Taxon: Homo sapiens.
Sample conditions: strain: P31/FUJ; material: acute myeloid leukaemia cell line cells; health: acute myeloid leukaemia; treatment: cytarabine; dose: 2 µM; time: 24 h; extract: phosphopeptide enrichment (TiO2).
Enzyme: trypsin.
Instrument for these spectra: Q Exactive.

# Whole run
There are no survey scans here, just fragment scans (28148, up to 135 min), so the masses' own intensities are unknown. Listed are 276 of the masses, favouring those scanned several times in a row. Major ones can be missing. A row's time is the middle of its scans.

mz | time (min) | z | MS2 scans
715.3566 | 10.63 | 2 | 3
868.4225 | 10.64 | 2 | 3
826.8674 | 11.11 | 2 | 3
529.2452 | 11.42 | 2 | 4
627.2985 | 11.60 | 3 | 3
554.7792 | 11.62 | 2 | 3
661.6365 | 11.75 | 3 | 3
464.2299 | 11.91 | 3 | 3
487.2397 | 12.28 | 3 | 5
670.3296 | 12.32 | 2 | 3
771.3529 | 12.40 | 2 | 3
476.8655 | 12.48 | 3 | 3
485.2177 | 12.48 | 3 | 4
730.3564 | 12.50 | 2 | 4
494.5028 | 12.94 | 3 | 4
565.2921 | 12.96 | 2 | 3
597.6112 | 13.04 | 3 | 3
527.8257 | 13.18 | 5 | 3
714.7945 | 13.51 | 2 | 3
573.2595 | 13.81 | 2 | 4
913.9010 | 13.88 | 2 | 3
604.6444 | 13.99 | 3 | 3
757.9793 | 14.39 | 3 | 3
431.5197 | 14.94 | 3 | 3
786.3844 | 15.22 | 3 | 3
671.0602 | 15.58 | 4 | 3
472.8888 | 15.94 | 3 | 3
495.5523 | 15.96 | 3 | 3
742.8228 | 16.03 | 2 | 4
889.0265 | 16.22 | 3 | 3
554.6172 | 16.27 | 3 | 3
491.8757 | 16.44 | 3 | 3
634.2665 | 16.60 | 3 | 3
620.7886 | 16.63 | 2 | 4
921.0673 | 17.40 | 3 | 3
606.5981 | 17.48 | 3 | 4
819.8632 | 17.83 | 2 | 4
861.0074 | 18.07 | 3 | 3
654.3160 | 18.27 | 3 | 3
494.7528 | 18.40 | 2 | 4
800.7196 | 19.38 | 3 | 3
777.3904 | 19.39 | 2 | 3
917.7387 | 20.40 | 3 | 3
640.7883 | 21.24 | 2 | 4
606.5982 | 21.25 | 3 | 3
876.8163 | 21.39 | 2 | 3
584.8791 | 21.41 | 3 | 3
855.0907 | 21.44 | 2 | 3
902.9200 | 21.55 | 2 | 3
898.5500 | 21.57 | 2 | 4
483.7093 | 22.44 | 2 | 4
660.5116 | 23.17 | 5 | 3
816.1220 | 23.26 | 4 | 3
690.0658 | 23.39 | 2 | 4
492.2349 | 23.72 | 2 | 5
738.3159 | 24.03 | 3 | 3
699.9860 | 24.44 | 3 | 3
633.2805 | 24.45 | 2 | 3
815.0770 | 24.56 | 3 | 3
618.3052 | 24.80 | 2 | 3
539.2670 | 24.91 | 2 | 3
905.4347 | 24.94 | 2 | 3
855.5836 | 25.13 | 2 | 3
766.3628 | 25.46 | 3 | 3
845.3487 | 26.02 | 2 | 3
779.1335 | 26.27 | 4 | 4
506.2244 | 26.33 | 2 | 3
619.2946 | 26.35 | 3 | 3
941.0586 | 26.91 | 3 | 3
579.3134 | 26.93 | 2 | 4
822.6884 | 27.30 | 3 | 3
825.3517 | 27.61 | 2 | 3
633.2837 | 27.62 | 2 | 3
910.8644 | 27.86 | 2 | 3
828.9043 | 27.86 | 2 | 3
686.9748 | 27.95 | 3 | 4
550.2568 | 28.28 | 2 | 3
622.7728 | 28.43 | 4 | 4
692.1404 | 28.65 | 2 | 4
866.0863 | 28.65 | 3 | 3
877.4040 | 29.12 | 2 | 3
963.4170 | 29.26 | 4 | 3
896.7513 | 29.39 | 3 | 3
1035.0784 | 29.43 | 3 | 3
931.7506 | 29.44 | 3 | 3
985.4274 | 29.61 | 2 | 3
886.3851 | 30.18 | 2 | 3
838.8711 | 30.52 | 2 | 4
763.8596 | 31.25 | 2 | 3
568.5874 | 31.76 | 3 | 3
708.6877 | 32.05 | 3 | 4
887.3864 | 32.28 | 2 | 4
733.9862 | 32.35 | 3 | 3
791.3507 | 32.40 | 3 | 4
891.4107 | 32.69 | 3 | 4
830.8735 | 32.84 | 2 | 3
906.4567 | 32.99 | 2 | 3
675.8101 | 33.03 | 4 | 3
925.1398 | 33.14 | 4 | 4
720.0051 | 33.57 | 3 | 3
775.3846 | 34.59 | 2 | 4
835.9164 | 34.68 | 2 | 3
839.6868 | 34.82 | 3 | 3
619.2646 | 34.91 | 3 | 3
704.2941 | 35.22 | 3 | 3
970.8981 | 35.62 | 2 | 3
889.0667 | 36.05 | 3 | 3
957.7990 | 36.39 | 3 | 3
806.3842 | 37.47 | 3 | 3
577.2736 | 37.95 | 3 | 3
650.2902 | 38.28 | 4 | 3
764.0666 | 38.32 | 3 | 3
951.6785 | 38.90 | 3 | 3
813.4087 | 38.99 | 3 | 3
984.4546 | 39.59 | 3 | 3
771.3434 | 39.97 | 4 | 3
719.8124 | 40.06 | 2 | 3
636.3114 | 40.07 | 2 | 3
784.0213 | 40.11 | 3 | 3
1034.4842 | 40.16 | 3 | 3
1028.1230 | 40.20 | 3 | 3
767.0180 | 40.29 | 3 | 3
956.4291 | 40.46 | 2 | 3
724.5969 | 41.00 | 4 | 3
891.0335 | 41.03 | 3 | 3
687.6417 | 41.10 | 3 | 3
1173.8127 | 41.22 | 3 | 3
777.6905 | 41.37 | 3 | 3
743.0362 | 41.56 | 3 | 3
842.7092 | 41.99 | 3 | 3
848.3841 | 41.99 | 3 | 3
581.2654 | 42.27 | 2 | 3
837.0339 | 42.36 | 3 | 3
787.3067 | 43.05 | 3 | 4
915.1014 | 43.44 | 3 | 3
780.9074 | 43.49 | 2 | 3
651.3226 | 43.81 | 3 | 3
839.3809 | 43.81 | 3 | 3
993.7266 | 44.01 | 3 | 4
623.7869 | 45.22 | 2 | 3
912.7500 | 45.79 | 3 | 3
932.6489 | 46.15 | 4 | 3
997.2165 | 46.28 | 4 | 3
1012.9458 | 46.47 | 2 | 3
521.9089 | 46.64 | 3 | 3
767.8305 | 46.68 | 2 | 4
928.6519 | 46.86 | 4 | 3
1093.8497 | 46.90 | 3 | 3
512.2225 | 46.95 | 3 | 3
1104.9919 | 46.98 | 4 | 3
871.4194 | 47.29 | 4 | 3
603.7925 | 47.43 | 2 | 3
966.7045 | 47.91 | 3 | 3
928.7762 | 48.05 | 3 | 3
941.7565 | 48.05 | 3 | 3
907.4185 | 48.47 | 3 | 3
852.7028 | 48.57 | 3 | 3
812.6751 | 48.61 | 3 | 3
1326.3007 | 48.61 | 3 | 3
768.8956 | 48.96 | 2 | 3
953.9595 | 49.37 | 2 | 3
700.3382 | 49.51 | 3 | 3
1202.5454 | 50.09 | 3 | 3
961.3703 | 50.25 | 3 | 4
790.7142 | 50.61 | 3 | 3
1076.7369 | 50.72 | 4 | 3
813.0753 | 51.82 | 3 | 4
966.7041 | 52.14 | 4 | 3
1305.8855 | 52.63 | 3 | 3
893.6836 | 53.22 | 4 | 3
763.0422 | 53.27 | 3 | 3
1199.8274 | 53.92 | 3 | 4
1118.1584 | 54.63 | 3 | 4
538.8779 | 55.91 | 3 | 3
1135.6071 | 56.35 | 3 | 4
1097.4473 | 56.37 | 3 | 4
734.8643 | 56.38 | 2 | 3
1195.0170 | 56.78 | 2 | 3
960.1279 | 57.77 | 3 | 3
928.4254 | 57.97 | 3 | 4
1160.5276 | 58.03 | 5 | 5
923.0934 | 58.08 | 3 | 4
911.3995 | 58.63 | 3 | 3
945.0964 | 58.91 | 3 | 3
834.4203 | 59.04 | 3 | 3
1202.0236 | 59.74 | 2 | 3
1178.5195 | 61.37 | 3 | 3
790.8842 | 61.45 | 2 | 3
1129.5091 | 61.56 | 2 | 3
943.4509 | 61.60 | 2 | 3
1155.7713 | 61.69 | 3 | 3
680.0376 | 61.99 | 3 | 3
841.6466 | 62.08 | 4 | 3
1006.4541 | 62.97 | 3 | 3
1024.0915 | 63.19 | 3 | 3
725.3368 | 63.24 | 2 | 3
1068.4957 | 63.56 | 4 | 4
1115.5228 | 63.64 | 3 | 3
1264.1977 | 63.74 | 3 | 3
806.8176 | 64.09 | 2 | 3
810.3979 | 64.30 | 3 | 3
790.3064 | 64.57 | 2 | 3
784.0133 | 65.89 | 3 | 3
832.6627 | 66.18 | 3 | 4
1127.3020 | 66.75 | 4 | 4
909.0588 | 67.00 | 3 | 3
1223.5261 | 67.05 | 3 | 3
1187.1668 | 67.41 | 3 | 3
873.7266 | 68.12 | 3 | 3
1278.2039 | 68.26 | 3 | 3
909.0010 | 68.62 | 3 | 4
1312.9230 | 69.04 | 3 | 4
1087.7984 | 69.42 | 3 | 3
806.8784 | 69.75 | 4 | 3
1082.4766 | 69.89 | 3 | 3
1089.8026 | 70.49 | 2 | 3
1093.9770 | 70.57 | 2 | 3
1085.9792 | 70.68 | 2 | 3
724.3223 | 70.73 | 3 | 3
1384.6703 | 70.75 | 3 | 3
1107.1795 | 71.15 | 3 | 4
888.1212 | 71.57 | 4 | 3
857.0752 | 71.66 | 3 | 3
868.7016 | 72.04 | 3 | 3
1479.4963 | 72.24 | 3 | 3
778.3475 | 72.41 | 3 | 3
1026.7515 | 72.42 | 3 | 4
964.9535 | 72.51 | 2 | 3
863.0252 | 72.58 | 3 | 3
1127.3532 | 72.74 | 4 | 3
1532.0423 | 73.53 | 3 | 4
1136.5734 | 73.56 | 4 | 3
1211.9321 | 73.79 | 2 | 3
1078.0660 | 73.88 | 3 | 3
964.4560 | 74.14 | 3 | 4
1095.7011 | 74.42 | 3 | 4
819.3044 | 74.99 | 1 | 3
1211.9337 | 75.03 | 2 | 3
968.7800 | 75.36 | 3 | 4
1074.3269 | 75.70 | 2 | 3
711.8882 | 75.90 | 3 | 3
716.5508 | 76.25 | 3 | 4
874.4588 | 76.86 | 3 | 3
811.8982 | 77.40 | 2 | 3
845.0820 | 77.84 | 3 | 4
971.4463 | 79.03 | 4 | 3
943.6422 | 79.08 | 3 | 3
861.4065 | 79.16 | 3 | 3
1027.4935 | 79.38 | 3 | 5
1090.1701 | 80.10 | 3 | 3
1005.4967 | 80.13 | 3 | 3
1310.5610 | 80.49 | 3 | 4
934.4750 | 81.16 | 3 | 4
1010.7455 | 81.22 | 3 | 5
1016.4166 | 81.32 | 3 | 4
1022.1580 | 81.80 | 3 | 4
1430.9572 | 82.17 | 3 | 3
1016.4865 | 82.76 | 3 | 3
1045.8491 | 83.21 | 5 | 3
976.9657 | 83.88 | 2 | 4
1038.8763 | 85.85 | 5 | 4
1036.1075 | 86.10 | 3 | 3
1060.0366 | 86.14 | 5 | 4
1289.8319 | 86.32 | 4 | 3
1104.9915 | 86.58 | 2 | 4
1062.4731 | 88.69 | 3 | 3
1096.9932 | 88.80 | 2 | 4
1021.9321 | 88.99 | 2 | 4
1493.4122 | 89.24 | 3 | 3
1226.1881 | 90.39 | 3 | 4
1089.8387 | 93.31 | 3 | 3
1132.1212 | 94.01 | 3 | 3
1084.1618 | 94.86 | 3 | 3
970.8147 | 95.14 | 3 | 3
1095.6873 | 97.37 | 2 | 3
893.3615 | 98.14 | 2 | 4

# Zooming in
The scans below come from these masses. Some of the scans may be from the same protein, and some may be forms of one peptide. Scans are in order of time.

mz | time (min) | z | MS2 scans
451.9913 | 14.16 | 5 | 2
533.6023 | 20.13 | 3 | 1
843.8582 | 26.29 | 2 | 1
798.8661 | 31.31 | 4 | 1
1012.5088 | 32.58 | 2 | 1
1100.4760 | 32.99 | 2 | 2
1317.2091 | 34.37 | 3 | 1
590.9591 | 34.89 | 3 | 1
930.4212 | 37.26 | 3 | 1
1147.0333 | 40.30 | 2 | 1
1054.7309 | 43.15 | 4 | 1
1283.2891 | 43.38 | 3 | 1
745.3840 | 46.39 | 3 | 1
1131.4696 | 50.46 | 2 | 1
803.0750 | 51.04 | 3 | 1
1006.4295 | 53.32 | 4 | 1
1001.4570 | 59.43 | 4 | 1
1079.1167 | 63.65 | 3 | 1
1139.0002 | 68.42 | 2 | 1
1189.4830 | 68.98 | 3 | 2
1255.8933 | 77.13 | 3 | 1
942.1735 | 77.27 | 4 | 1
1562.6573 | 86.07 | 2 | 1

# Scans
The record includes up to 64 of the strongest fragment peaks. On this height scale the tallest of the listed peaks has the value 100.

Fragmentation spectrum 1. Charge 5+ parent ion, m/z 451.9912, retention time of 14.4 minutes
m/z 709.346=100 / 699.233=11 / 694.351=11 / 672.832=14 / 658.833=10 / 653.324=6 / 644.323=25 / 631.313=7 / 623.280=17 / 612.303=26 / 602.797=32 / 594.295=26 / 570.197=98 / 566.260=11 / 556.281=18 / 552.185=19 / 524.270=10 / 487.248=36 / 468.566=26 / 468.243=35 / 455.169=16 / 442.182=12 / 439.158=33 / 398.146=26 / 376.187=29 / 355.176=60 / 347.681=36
Peptide: MHEGDEGPGHHHKPGLGEGT[+79.9663]P (very likely)
Ion assignments: 398.146 b3 +MHE | 455.169 b4 +G | 570.197 b5 +D | 699.233 b6 +E | 612.303 y7-H3PO4 | 709.346 y8-H3PO4 | 556.281 y11-H3PO4(2+) | 653.324 y13-H3PO4(2+) | 552.185 b5-H2O | 439.158 int(HEGD) | 566.260 int(PGHHH) | 694.351 int(PGHHHK)

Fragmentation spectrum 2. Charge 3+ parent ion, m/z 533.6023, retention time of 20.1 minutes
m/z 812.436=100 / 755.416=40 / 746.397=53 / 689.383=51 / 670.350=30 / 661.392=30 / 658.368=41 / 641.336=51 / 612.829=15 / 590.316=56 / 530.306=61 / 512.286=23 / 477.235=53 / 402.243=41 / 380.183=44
Peptide: NRHS[+79.9663]LVGPQQLGGR (near certain)
Ion assignments: 402.243 y4 | 530.306 y5 +Q | 658.368 y6 +Q | 755.416 y7 +P | 812.436 y8 +G | 641.336 y6-NH3 | 477.235 b4-H3PO4 | 590.316 b5-H3PO4 | 689.383 b6-H3PO4 | 746.397 b7-H3PO4

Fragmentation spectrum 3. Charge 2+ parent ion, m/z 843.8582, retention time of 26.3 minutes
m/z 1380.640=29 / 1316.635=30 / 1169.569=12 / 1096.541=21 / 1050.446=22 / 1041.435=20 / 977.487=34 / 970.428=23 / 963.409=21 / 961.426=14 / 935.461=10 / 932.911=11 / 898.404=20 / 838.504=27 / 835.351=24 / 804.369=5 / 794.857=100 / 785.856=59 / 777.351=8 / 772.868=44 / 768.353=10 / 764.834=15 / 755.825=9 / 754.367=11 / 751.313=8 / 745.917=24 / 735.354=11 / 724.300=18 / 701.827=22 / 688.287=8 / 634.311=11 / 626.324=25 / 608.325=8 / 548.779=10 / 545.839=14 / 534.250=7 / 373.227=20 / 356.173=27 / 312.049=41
Peptide: AHFNAM[+15.9949]FQPSS[+79.9663]PTR (toss-up); AHFNAM[+15.9949]FQPSSPT[+79.9663]R (long shot); AHFNAM[+15.9949]FQPS[+79.9663]SPTR (long shot)
Localization is not certain.
Ion assignments (top candidate): 373.227 y3 +PTR | 724.300 y6 +PSS[+79.9663] | 356.173 b3 +AHF | 688.287 b6 +NAM[+15.9949] | 835.351 b7 +F | 963.409 b8 +Q | 626.324 y6-H3PO4 | 1380.640 y12-H3PO4 | 794.857 prec-H3PO4(2+)

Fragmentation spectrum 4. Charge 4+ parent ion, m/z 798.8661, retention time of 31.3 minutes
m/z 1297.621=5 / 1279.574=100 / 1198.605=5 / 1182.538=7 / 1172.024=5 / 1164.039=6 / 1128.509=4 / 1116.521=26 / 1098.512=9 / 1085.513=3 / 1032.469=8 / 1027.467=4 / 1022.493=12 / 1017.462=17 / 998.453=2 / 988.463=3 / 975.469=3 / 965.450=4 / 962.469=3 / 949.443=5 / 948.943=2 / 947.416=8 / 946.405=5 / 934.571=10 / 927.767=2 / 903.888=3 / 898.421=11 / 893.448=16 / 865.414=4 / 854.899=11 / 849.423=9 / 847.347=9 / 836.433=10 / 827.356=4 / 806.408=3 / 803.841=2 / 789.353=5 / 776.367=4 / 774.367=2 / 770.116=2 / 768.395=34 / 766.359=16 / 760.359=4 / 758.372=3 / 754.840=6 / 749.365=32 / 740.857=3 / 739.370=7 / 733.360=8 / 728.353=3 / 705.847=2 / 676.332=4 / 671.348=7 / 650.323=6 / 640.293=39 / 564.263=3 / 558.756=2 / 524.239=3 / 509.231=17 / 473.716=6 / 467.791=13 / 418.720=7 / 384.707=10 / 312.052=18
Peptide: ISLTSLHSASSNTSLSGHRGS[+79.9663]PS[+79.9663]PPQAEAR (very likely)
Ion assignments: 671.348 y6 | 768.395 y7 +P | 384.707 y7(2+) | 1032.469 y9 +PS[+79.9663] | 803.841 y14(2+) | 847.347 y15(2+) +S | 903.888 y16(2+) +L | 947.416 y17(2+) +S | 1198.605 b12 | 650.323 b13(2+) +T | 754.840 y14-H3PO4(2+) | 854.899 y16-H3PO4(2+) | 898.421 y17-H3PO4(2+) | 948.943 y18-H3PO4(2+) | 1128.509 y22-H3PO4(2+) | 1172.024 y23-H3PO4(2+) | 1164.039 b23-H3PO4(2+) | 774.367 prec-H3PO4(4+) | 949.443 y18-H3PO4(2+) 13C

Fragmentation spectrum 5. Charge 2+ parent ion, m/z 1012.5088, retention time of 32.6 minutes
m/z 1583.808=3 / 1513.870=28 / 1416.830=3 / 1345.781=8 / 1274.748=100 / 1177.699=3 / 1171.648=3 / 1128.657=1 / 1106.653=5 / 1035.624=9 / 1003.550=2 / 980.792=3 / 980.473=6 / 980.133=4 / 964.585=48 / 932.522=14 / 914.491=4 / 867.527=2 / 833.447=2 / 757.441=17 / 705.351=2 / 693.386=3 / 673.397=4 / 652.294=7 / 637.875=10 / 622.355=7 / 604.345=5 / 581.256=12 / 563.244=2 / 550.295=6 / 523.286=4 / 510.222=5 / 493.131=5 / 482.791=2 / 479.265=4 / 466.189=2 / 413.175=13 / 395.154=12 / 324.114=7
Peptide: NKLVPLPAC[+57.0215]LRT[+79.9663]AM[+15.9949]TDK (toss-up); NKLVPLPAC[+57.0215]LRTAM[+15.9949]T[+79.9663]DK (long shot)
Localization is not certain.
Ion assignments (top candidate): 510.222 y4 | 581.256 y5 +A | 1106.653 b10 | 563.244 y5-H2O | 1345.781 b12-H3PO4 | 673.397 b12-H3PO4(2+) | 1416.830 b13-H3PO4

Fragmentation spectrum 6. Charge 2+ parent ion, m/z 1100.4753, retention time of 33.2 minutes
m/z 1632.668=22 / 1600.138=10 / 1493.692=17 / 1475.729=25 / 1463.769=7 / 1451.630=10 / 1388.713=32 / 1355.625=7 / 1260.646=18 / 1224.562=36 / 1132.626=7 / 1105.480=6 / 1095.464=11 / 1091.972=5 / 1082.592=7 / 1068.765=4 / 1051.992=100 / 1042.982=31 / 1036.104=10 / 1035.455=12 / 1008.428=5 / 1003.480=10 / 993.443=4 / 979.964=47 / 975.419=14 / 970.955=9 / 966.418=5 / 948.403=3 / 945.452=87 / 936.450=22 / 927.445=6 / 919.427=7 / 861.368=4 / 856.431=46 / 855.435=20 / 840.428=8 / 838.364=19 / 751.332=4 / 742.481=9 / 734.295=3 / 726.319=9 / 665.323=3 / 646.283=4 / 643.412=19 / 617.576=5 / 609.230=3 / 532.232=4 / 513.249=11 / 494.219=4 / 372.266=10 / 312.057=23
Peptide: S[+79.9663]GSPSDNSGAEEMEVSLAKPK (toss-up); SGS[+79.9663]PSDNSGAEEMEVSLAKPK (toss-up); SGSPS[+79.9663]DNSGAEEMEVSLAKPK (long shot)
Localization is not certain.
Ion assignments (top candidate): 372.266 y3 +KPK | 643.412 y6 +SLA | 742.481 y7 +V | 1260.646 y11 | 1388.713 y13 +GA | 1475.729 y14 +S | 312.057 b3 +S[+79.9663]GS | 936.450 y18-NH3(2+) | 979.964 y19-NH3(2+) | 1091.972 prec-NH3(2+)

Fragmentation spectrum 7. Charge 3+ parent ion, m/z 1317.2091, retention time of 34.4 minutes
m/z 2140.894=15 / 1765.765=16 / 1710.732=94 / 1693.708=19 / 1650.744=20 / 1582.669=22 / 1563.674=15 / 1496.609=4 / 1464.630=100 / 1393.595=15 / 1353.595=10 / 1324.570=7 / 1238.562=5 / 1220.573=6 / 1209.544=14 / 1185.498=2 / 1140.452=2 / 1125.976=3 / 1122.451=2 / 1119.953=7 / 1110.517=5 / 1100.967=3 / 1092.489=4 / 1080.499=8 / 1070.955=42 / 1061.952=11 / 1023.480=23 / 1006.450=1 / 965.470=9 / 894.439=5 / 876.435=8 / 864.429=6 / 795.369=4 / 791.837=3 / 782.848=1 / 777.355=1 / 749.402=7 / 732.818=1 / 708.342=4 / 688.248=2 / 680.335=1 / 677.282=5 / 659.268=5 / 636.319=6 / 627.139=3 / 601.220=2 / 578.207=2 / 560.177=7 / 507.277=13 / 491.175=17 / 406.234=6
Peptide: TINNQHSVESQDNDQPDYDSVAS[+79.9663]DEDTDLETTASK picked at isotope +1 (near certain)
Ion assignments: 406.234 y4 | 507.277 y5 +T | 636.319 y6 +E | 749.402 y7 +L | 864.429 y8 +D | 965.470 y9 +T | 1080.499 y10 +D | 1209.544 y11 +E | 1324.570 y12 +D | 1119.953 y20(2+) | 708.342 b6 | 795.369 b7 +S | 894.439 b8 +V | 1023.480 b9 +E | 1110.517 b10 +S | 1238.562 b11 +Q | 1353.595 b12 +D | 1582.669 b14 +ND | 791.837 b14(2+) | 1710.732 b15 +Q | 1100.967 b19(2+) | 1393.595 y13-H3PO4 | 1464.630 y14-H3PO4 | 732.818 y14-H3PO4(2+) | 1650.744 y16-H3PO4 | 1765.765 y17-H3PO4 | 2140.894 y20-H3PO4 | 1070.955 y20-H3PO4(2+) | 777.355 b7-H2O | 876.435 b8-H2O | 1006.450 b9-NH3 | 1092.489 b10-H2O | 1220.573 b11-H2O | 1693.708 b15-NH3 | 1185.498 b21-NH3(2+) | 491.175 int(PDYD) | 578.207 int(PDYDS)

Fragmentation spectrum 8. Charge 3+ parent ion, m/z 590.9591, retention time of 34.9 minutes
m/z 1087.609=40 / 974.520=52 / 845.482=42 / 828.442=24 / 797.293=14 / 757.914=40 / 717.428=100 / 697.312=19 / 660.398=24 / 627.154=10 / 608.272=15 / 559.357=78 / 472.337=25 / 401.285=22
Peptide: SAS[+79.9663]TEKLEQGTSALIR (toss-up); SAST[+79.9663]EKLEQGTSALIR (toss-up)
Localization is not certain.
Ion assignments (top candidate): 401.285 y3 +LIR | 559.357 y5 +SA | 660.398 y6 +T | 717.428 y7 +G | 845.482 y8 +Q | 974.520 y9 +E | 1087.609 y10 +L | 828.442 y8-NH3 | 757.914 y14-H3PO4(2+)

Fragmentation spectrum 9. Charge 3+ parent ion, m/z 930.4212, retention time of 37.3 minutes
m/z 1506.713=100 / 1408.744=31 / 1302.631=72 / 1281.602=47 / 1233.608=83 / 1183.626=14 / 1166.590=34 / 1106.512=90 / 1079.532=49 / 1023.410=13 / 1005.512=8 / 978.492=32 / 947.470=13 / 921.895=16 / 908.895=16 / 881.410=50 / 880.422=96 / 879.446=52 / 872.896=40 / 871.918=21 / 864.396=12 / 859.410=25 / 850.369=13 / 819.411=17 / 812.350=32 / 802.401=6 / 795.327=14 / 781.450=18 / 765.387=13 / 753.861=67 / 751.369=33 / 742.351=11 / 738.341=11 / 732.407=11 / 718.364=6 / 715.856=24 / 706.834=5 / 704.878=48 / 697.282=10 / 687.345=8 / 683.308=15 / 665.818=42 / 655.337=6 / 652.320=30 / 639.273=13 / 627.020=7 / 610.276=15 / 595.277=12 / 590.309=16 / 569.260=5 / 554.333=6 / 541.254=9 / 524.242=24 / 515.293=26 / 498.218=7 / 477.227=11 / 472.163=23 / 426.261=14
Peptide: NNDQPQSANANEPQDSTVNLQS[+79.9663]PLK (very likely)
Ion assignments: 524.242 y4 | 765.387 y6 +LQ | 879.446 y7 +N | 978.492 y8 +V | 1079.532 y9 +T | 1166.590 y10 +S | 1281.602 y11 +D | 1506.713 y13 +PQ | 753.861 y13(2+) | 697.282 b6 | 554.333 y5-H3PO4 | 781.450 y7-H3PO4 | 1183.626 y11-H3PO4 | 1408.744 y13-H3PO4 | 704.878 y13-H3PO4(2+) | 1023.410 b10-NH3

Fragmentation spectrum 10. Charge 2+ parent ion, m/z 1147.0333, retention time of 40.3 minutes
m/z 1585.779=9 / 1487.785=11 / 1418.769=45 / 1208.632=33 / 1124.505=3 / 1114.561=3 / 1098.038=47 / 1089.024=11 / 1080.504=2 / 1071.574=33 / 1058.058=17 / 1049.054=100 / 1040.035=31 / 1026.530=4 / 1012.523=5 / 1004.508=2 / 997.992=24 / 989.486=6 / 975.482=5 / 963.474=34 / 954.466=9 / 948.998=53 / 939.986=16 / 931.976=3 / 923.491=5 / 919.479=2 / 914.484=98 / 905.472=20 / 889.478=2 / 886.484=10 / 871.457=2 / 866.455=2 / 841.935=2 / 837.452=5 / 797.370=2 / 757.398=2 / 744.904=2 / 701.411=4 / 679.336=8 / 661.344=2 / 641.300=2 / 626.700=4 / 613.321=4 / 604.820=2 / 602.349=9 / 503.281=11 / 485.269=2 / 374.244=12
Peptide: TVS[+79.9663]PGSVS[+79.9663]PIHGQGQVVENLK (very likely)
Ion assignments: 503.281 y4 | 602.349 y5 +V | 701.411 y6 +V | 1071.574 y10 | 1208.632 y11 +H | 604.820 y11(2+) | 1418.769 y13 +PI | 1585.779 y14 +S[+79.9663] | 963.474 y18(2+) | 485.269 y4-H2O | 1487.785 y14-H3PO4 | 837.452 y16-H3PO4(2+) | 914.484 y18-H3PO4(2+) | 954.466 y18-H2O(2+) | 997.992 y19-H3PO4(2+) | 1124.505 b11-H3PO4 | 797.370 b16-H3PO4(2+) | 1098.038 prec-H3PO4(2+)

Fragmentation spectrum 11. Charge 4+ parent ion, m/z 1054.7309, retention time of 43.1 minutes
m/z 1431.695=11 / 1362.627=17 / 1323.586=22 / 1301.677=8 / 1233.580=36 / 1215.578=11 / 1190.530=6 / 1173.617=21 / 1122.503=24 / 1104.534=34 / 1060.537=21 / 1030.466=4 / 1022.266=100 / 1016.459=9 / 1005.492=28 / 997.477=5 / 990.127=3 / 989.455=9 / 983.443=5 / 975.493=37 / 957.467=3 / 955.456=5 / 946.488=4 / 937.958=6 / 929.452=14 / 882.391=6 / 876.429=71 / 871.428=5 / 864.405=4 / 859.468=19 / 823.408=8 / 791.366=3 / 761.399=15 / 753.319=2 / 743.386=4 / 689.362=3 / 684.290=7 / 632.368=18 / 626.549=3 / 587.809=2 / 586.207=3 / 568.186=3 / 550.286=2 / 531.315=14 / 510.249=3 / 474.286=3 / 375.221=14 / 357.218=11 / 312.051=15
Peptide: FKVQGEAVSNIQENTQTPTVQEES[+79.9663]EEEEVDETGVEVK (toss-up); FKVQGEAVSNIQENTQTPT[+79.9663]VQEESEEEEVDETGVEVK (long shot); FKVQGEAVSNIQENTQT[+79.9663]PTVQEESEEEEVDETGVEVK (long shot)
Localization is not certain.
Ion assignments (top candidate): 375.221 y3 +EVK | 474.286 y4 +V | 531.315 y5 +G | 632.368 y6 +T | 761.399 y7 +E | 876.429 y8 +D | 975.493 y9 +V | 1104.534 y10 +E | 1233.580 y11 +E | 1362.627 y12 +E | 689.362 b6 | 859.468 b8 +AV | 946.488 b9 +S | 1060.537 b10 +N | 1173.617 b11 +I | 1301.677 b12 +Q | 823.408 b15(2+) +ENT | 937.958 b17(2+) +QT | 743.386 y7-H2O | 1215.578 y11-H2O | 1122.503 y20-H3PO4(2+) | 929.452 b17-NH3(2+)

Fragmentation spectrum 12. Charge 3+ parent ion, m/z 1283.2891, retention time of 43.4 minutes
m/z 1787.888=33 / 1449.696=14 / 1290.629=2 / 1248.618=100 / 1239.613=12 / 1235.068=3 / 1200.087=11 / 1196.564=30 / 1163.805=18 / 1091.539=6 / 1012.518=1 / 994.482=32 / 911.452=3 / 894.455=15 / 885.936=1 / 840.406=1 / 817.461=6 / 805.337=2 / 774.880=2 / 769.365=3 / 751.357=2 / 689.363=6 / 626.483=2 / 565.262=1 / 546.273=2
Peptide: IFPPETSASVAAT[+79.9663]PPPSTASAPAAVNSSASADKPLSNMK (long shot); IFPPETSASVAATPPPS[+79.9663]TASAPAAVNSSASADKPLSNMK (long shot); IFPPETS[+79.9663]ASVAATPPPSTASAPAAVNSSASADKPLSNMK (long shot); IFPPETSAS[+79.9663]VAATPPPSTASAPAAVNSSASADKPLSNMK (long shot)
Localization is not certain.
Ion assignments (top candidate): 689.363 y6 | 817.461 y7 +K | 1248.618 y12 | 1449.696 y14 +NS | 774.880 y15(2+) +V | 1787.888 y18 +PAA | 894.455 y18(2+) | 1200.087 y25(2+) | 1196.564 y37(3+) | 885.936 y18-NH3(2+) | 1239.613 y26-H2O(2+)

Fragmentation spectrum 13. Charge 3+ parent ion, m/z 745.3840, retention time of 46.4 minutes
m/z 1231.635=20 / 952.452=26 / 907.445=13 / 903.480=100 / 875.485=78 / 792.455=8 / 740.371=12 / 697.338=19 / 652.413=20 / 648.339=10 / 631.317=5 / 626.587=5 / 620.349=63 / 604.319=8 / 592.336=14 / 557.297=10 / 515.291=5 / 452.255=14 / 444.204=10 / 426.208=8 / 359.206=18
Peptide: RPPTPAPWPSSGLGT[+79.9663]PLTPPK (likely); RPPTPAPWPSSGLGTPLT[+79.9663]PPK (long shot); RPPTPAPWPS[+79.9663]SGLGTPLTPPK (long shot); RPPTPAPWPSS[+79.9663]GLGTPLTPPK (long shot)
Localization is not certain.
Ion assignments (top candidate): 652.413 y6 | 452.255 b4 | 620.349 b6 +PA | 359.206 b7(2+) +P | 903.480 b8 +W | 1231.635 b12 | 792.455 y8-H3PO4 | 875.485 a8

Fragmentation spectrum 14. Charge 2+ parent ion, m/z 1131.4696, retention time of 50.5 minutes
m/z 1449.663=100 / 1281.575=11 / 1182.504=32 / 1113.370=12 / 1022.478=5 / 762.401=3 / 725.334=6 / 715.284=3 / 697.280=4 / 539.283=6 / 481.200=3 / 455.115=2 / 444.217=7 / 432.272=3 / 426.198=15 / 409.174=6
Peptide: SLDGS[+79.9663]GSEPAVC[+57.0215]EMC[+57.0215]GIVGTR (long shot); S[+79.9663]LDGSGSEPAVC[+57.0215]EMC[+57.0215]GIVGTR (long shot); SLDGSGS[+79.9663]EPAVC[+57.0215]EMC[+57.0215]GIVGTR (long shot)
Localization is not certain.
Ion assignments (top candidate): 762.401 y7 | 1022.478 y9 +EM | 1182.504 y10 +C[+57.0215] | 1281.575 y11 +V | 1449.663 y13 +PA | 725.334 y13(2+) | 715.284 b8-H3PO4

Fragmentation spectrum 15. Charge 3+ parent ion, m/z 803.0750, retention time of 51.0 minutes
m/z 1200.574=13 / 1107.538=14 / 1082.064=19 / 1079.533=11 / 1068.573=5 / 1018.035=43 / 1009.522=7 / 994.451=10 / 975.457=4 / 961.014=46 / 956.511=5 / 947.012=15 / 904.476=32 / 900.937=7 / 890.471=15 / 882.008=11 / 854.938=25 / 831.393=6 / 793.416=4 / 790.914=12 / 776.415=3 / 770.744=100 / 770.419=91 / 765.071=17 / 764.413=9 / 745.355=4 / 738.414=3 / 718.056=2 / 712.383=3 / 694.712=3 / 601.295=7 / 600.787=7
Peptide: no confident match

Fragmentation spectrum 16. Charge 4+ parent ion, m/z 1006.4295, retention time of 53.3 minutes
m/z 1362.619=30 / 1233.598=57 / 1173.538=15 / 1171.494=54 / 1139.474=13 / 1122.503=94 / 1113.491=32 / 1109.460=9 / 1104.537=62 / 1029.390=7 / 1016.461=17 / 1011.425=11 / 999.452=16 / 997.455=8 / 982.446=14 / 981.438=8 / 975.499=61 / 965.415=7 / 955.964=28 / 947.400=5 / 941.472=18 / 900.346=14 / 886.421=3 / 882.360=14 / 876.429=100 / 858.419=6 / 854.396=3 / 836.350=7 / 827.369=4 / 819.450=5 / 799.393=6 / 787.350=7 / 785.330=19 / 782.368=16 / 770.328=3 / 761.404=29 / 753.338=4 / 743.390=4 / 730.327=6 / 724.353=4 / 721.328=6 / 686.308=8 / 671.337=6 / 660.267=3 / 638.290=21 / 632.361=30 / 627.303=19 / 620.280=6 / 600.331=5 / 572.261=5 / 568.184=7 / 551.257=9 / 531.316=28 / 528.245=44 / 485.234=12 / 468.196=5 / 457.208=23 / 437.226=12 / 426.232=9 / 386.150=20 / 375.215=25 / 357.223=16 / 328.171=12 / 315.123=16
Peptide: VQGEAVSNIQENTQT[+79.9663]PTVQEES[+79.9663]EEEEVDETGVEVK picked at isotope +2 (long shot); VQGEAVSNIQENT[+79.9663]QTPTVQEES[+79.9663]EEEEVDETGVEVK picked at isotope +2 (long shot); VQGEAVSNIQENTQT[+79.9663]PT[+79.9663]VQEESEEEEVDETGVEVK picked at isotope +2 (long shot); VQGEAVSNIQENT[+79.9663]QTPT[+79.9663]VQEESEEEEVDETGVEVK picked at isotope +2 (long shot)
Localization is not certain.
Ion assignments (top candidate): 531.316 y5 | 632.361 y6 +T | 761.404 y7 +E | 876.429 y8 +D | 975.499 y9 +V | 1104.537 y10 +E | 1233.598 y11 +E | 1362.619 y12 +E | 1171.494 y20(2+) | 485.234 b5 | 671.337 b7 +VS | 743.390 y7-H2O | 858.419 y8-H2O | 1122.503 y20-H3PO4(2+) | 981.438 prec-H3PO4(4+) | 426.232 int(PTVQ)

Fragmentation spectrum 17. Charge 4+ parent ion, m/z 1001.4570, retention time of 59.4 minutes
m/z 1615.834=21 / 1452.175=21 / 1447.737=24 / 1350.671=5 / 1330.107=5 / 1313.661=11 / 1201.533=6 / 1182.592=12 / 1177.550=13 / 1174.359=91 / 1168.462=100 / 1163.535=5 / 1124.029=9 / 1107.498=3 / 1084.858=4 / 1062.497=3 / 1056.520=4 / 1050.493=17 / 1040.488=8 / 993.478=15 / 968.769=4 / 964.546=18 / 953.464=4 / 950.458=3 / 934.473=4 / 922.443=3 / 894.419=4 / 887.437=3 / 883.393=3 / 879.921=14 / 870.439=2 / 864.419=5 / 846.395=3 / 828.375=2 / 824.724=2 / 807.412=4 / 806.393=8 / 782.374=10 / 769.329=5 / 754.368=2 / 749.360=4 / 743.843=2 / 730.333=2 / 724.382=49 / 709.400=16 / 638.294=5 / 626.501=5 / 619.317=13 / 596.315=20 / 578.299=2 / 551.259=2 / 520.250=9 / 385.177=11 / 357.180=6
Peptide: DSSLPGDLHVTSGPES[+79.9663]PFNNIFNDVDKSEDLPSHQK (toss-up); DSS[+79.9663]LPGDLHVTSGPESPFNNIFNDVDKSEDLPSHQK (long shot); DSSLPGDLHVTS[+79.9663]GPESPFNNIFNDVDKSEDLPSHQK (long shot); DS[+79.9663]SLPGDLHVTSGPESPFNNIFNDVDKSEDLPSHQK (long shot)
Localization is not certain.
Ion assignments (top candidate): 596.315 y5 | 709.400 y6 +L | 953.464 y8 +ED | 1040.488 y9 +S | 749.360 y13(2+) | 806.393 y14(2+) +N | 879.921 y15(2+) +F | 993.478 y17(2+) +NI | 1050.493 y18(2+) +N | 1124.029 y19(2+) +F | 922.443 b9 | 578.299 y5-H2O | 807.412 y7-NH3 | 385.177 b4-H2O | 520.250 int(PGDLH) | 619.317 int(PGDLHV)

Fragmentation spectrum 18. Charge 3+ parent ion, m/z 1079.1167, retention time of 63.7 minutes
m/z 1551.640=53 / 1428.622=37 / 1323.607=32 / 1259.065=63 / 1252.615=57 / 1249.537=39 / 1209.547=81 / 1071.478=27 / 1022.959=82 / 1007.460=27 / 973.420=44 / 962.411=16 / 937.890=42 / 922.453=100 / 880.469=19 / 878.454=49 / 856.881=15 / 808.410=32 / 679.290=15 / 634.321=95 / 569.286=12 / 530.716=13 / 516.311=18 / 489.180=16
Peptide: MTEEEVEMLVAGHEDS[+79.9663]NGC[+57.0215]INYEELVR picked at isotope +2 (toss-up); MT[+79.9663]EEEVEMLVAGHEDSN[+0.9840]GC[+57.0215]INYEELVR picked at isotope +1 (long shot)
Ion assignments (top candidate): 516.311 y4 | 808.410 y6 +YE | 922.453 y7 +N | 1551.640 y26(2+) | 489.180 int(TEEE)

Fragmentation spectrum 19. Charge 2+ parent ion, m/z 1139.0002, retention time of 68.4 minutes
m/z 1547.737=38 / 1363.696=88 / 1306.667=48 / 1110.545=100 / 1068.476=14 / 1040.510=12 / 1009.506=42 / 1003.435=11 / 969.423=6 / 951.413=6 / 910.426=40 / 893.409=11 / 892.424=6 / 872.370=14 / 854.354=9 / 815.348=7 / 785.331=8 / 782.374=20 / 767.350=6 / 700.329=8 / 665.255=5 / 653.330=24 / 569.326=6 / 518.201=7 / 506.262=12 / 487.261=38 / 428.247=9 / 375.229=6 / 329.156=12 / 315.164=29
Peptide: SLDSDLS[+79.9663]DGPVTVQEFMEVK picked at isotope +1 (very likely)
Ion assignments: 375.229 y3 +EVK | 506.262 y4 +M | 653.330 y5 +F | 782.374 y6 +E | 910.426 y7 +Q | 1009.506 y8 +V | 1110.545 y9 +T | 1306.667 y11 +PV | 1363.696 y12 +G | 518.201 b5 | 892.424 y7-H2O | 893.409 y7-NH3 | 1547.737 y14-H3PO4 | 815.348 b8-H3PO4 | 872.370 b9-H3PO4 | 969.423 b10-H3PO4 | 1068.476 b11-H3PO4 | 428.247 int(VTVQ)

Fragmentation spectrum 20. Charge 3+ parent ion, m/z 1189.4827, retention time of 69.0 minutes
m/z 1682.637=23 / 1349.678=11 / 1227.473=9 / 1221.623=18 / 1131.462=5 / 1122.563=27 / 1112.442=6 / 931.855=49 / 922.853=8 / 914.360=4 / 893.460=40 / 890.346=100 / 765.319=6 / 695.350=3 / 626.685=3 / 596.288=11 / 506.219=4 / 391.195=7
Peptide: YFDEEFTAQM[+15.9949]ITIT[+79.9663]PPDQDDSMEC[+57.0215]VDSER picked at isotope +1 (likely); YFDEEFTAQM[+15.9949]IT[+79.9663]ITPPDQDDSMEC[+57.0215]VDSER picked at isotope +1 (long shot)
Localization is not certain.
Ion assignments (top candidate): 391.195 y3 +SER | 506.219 y4 +D | 765.319 y6 +C[+57.0215]V | 1112.442 y9 +SME | 1227.473 y10 +D | 1682.637 y14 | 890.346 y15(2+) +P | 1131.462 b9 | 931.855 y16-H3PO4(2+) | 914.360 b7-H2O

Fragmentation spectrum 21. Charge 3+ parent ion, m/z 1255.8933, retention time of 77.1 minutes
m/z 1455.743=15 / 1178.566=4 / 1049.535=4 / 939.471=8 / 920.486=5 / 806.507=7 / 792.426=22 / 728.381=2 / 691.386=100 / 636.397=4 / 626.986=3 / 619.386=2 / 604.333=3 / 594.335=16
Peptide: VVNPLIGLLGEYGGDS[+79.9663]DYEEEEEEEQTPPPQPR (toss-up); VVNPLIGLLGEYGGDSDY[+79.9663]EEEEEEEQTPPPQPR (long shot); VVNPLIGLLGEY[+79.9663]GGDSDYEEEEEEEQTPPPQPR (long shot)
Localization is not certain.
Ion assignments (top candidate): 594.335 y5 | 691.386 y6 +P | 792.426 y7 +T | 920.486 y8 +Q | 1049.535 y9 +E | 1178.566 y10 +E | 636.397 b6 | 806.507 b8 +GL | 619.386 b6-NH3

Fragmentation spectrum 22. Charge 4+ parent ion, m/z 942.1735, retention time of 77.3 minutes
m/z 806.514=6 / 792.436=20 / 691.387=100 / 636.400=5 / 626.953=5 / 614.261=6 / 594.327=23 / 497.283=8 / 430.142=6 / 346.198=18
Peptide: VVNPLIGLLGEYGGDS[+79.9663]DYEEEEEEEQTPPPQPR (long shot); VVNPLIGLLGEYGGDSDY[+79.9663]EEEEEEEQTPPPQPR (long shot); VVNPLIGLLGEY[+79.9663]GGDSDYEEEEEEEQTPPPQPR (long shot)
Localization is not certain.
Ion assignments (top candidate): 497.283 y4 | 691.387 y6 +PP | 346.198 y6(2+) | 792.436 y7 +T | 806.514 b8

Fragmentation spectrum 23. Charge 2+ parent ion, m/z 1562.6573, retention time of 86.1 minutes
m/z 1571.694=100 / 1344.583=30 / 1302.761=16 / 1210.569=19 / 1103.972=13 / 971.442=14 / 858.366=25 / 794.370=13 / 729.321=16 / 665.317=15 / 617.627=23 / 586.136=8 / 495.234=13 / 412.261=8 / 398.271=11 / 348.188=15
Peptide: AALGLQDS[+79.9663]DDEDAAVDIDEQIESM[+15.9949]FNSK picked at isotope +2 (toss-up)
Ion assignments: 348.188 y3 +NSK | 729.321 y6 +SM[+15.9949]F | 858.366 y7 +E | 971.442 y8 +I | 1571.694 y13 | 794.370 y7-CH4SO

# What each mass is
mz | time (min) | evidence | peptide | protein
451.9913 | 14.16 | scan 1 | MHEGDEGPGHHHKPGLGEGT[+79.9663]P | S100A9
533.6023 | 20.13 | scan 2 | NRHS[+79.9663]LVGPQQLGGR | SHKBP1
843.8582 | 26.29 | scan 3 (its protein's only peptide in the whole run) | AHFNAM[+15.9949]FQPSS[+79.9663]PTR (site uncertain) | GTF3C2 (rests on one peptide)
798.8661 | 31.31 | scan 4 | ISLTSLHSASSNTSLSGHRGS[+79.9663]PS[+79.9663]PPQAEAR | SHKBP1
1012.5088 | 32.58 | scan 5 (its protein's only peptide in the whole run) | NKLVPLPAC[+57.0215]LRT[+79.9663]AM[+15.9949]TDK (uncertain) | TEP1, if the peptide is right (rests on one peptide)
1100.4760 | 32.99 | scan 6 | S[+79.9663]GSPSDNSGAEEMEVSLAKPK (site uncertain) | AKT1
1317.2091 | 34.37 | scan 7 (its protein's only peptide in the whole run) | TINNQHSVESQDNDQPDYDSVAS[+79.9663]DEDTDLETTASK picked at isotope +1 | GIT2 (rests on one peptide)
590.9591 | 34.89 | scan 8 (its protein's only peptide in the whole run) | SAS[+79.9663]TEKLEQGTSALIR (site uncertain) | MAP7D3 (rests on one peptide)
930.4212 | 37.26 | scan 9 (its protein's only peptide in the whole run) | NNDQPQSANANEPQDSTVNLQS[+79.9663]PLK | ZEB1 (rests on one peptide)
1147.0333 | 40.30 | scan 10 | TVS[+79.9663]PGSVS[+79.9663]PIHGQGQVVENLK | ITSN2
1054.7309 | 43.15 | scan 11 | FKVQGEAVSNIQENTQTPTVQEES[+79.9663]EEEEVDETGVEVK (site uncertain) | NACA
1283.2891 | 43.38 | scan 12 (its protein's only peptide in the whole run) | IFPPETSASVAAT[+79.9663]PPPSTASAPAAVNSSASADKPLSNMK (only a guess) | PARP1, if the peptide is right (rests on one peptide)
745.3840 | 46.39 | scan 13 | RPPTPAPWPSSGLGT[+79.9663]PLTPPK (site uncertain) | SHKBP1
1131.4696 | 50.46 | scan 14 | SLDGS[+79.9663]GSEPAVC[+57.0215]EMC[+57.0215]GIVGTR (site uncertain) | L3MBTL2
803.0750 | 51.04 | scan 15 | not assigned | -
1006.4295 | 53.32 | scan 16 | VQGEAVSNIQENTQT[+79.9663]PTVQEES[+79.9663]EEEEVDETGVEVK picked at isotope +2 (only a guess) | NACA, if the peptide is right
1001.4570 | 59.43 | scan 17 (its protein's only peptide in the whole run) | DSSLPGDLHVTSGPES[+79.9663]PFNNIFNDVDKSEDLPSHQK (only a guess) | LMTK2, if the peptide is right (rests on one peptide)
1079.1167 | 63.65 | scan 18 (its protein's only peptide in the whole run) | MTEEEVEMLVAGHEDS[+79.9663]NGC[+57.0215]INYEELVR picked at isotope +2 (only a guess) | MYL6, if the peptide is right (rests on one peptide)
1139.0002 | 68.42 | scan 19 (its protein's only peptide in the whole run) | SLDSDLS[+79.9663]DGPVTVQEFMEVK picked at isotope +1 | GIT2 (rests on one peptide)
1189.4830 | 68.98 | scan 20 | YFDEEFTAQM[+15.9949]ITIT[+79.9663]PPDQDDSMEC[+57.0215]VDSER picked at isotope +1 (site uncertain) | AKT1
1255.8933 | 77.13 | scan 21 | VVNPLIGLLGEYGGDS[+79.9663]DYEEEEEEEQTPPPQPR (site uncertain) | RBM6
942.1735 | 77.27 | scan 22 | VVNPLIGLLGEYGGDS[+79.9663]DYEEEEEEEQTPPPQPR (only a guess) | RBM6, if the peptide is right
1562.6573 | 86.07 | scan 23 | AALGLQDS[+79.9663]DDEDAAVDIDEQIESM[+15.9949]FNSK picked at isotope +2 (uncertain) | DDX46, if the peptide is right

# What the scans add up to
- Scans 2, 4 and 13: 3 peptides of SH3KBP1-binding protein 1 (SHKBP1, Q8TBC3). These scans cover residues 141-154, 627-656 and 679-699 of its 707 residues.
- Scans 6 and 20: 2 peptides of RAC-alpha serine/threonine-protein kinase (AKT1, P31749). These scans cover residues 122-142 and 437-465 of its 480 residues.
- Scans 7 and 19: 2 peptides of ARF GTPase-activating protein GIT2 (GIT2, Q14161). These scans cover residues 375-409 and 415-434 of its 759 residues.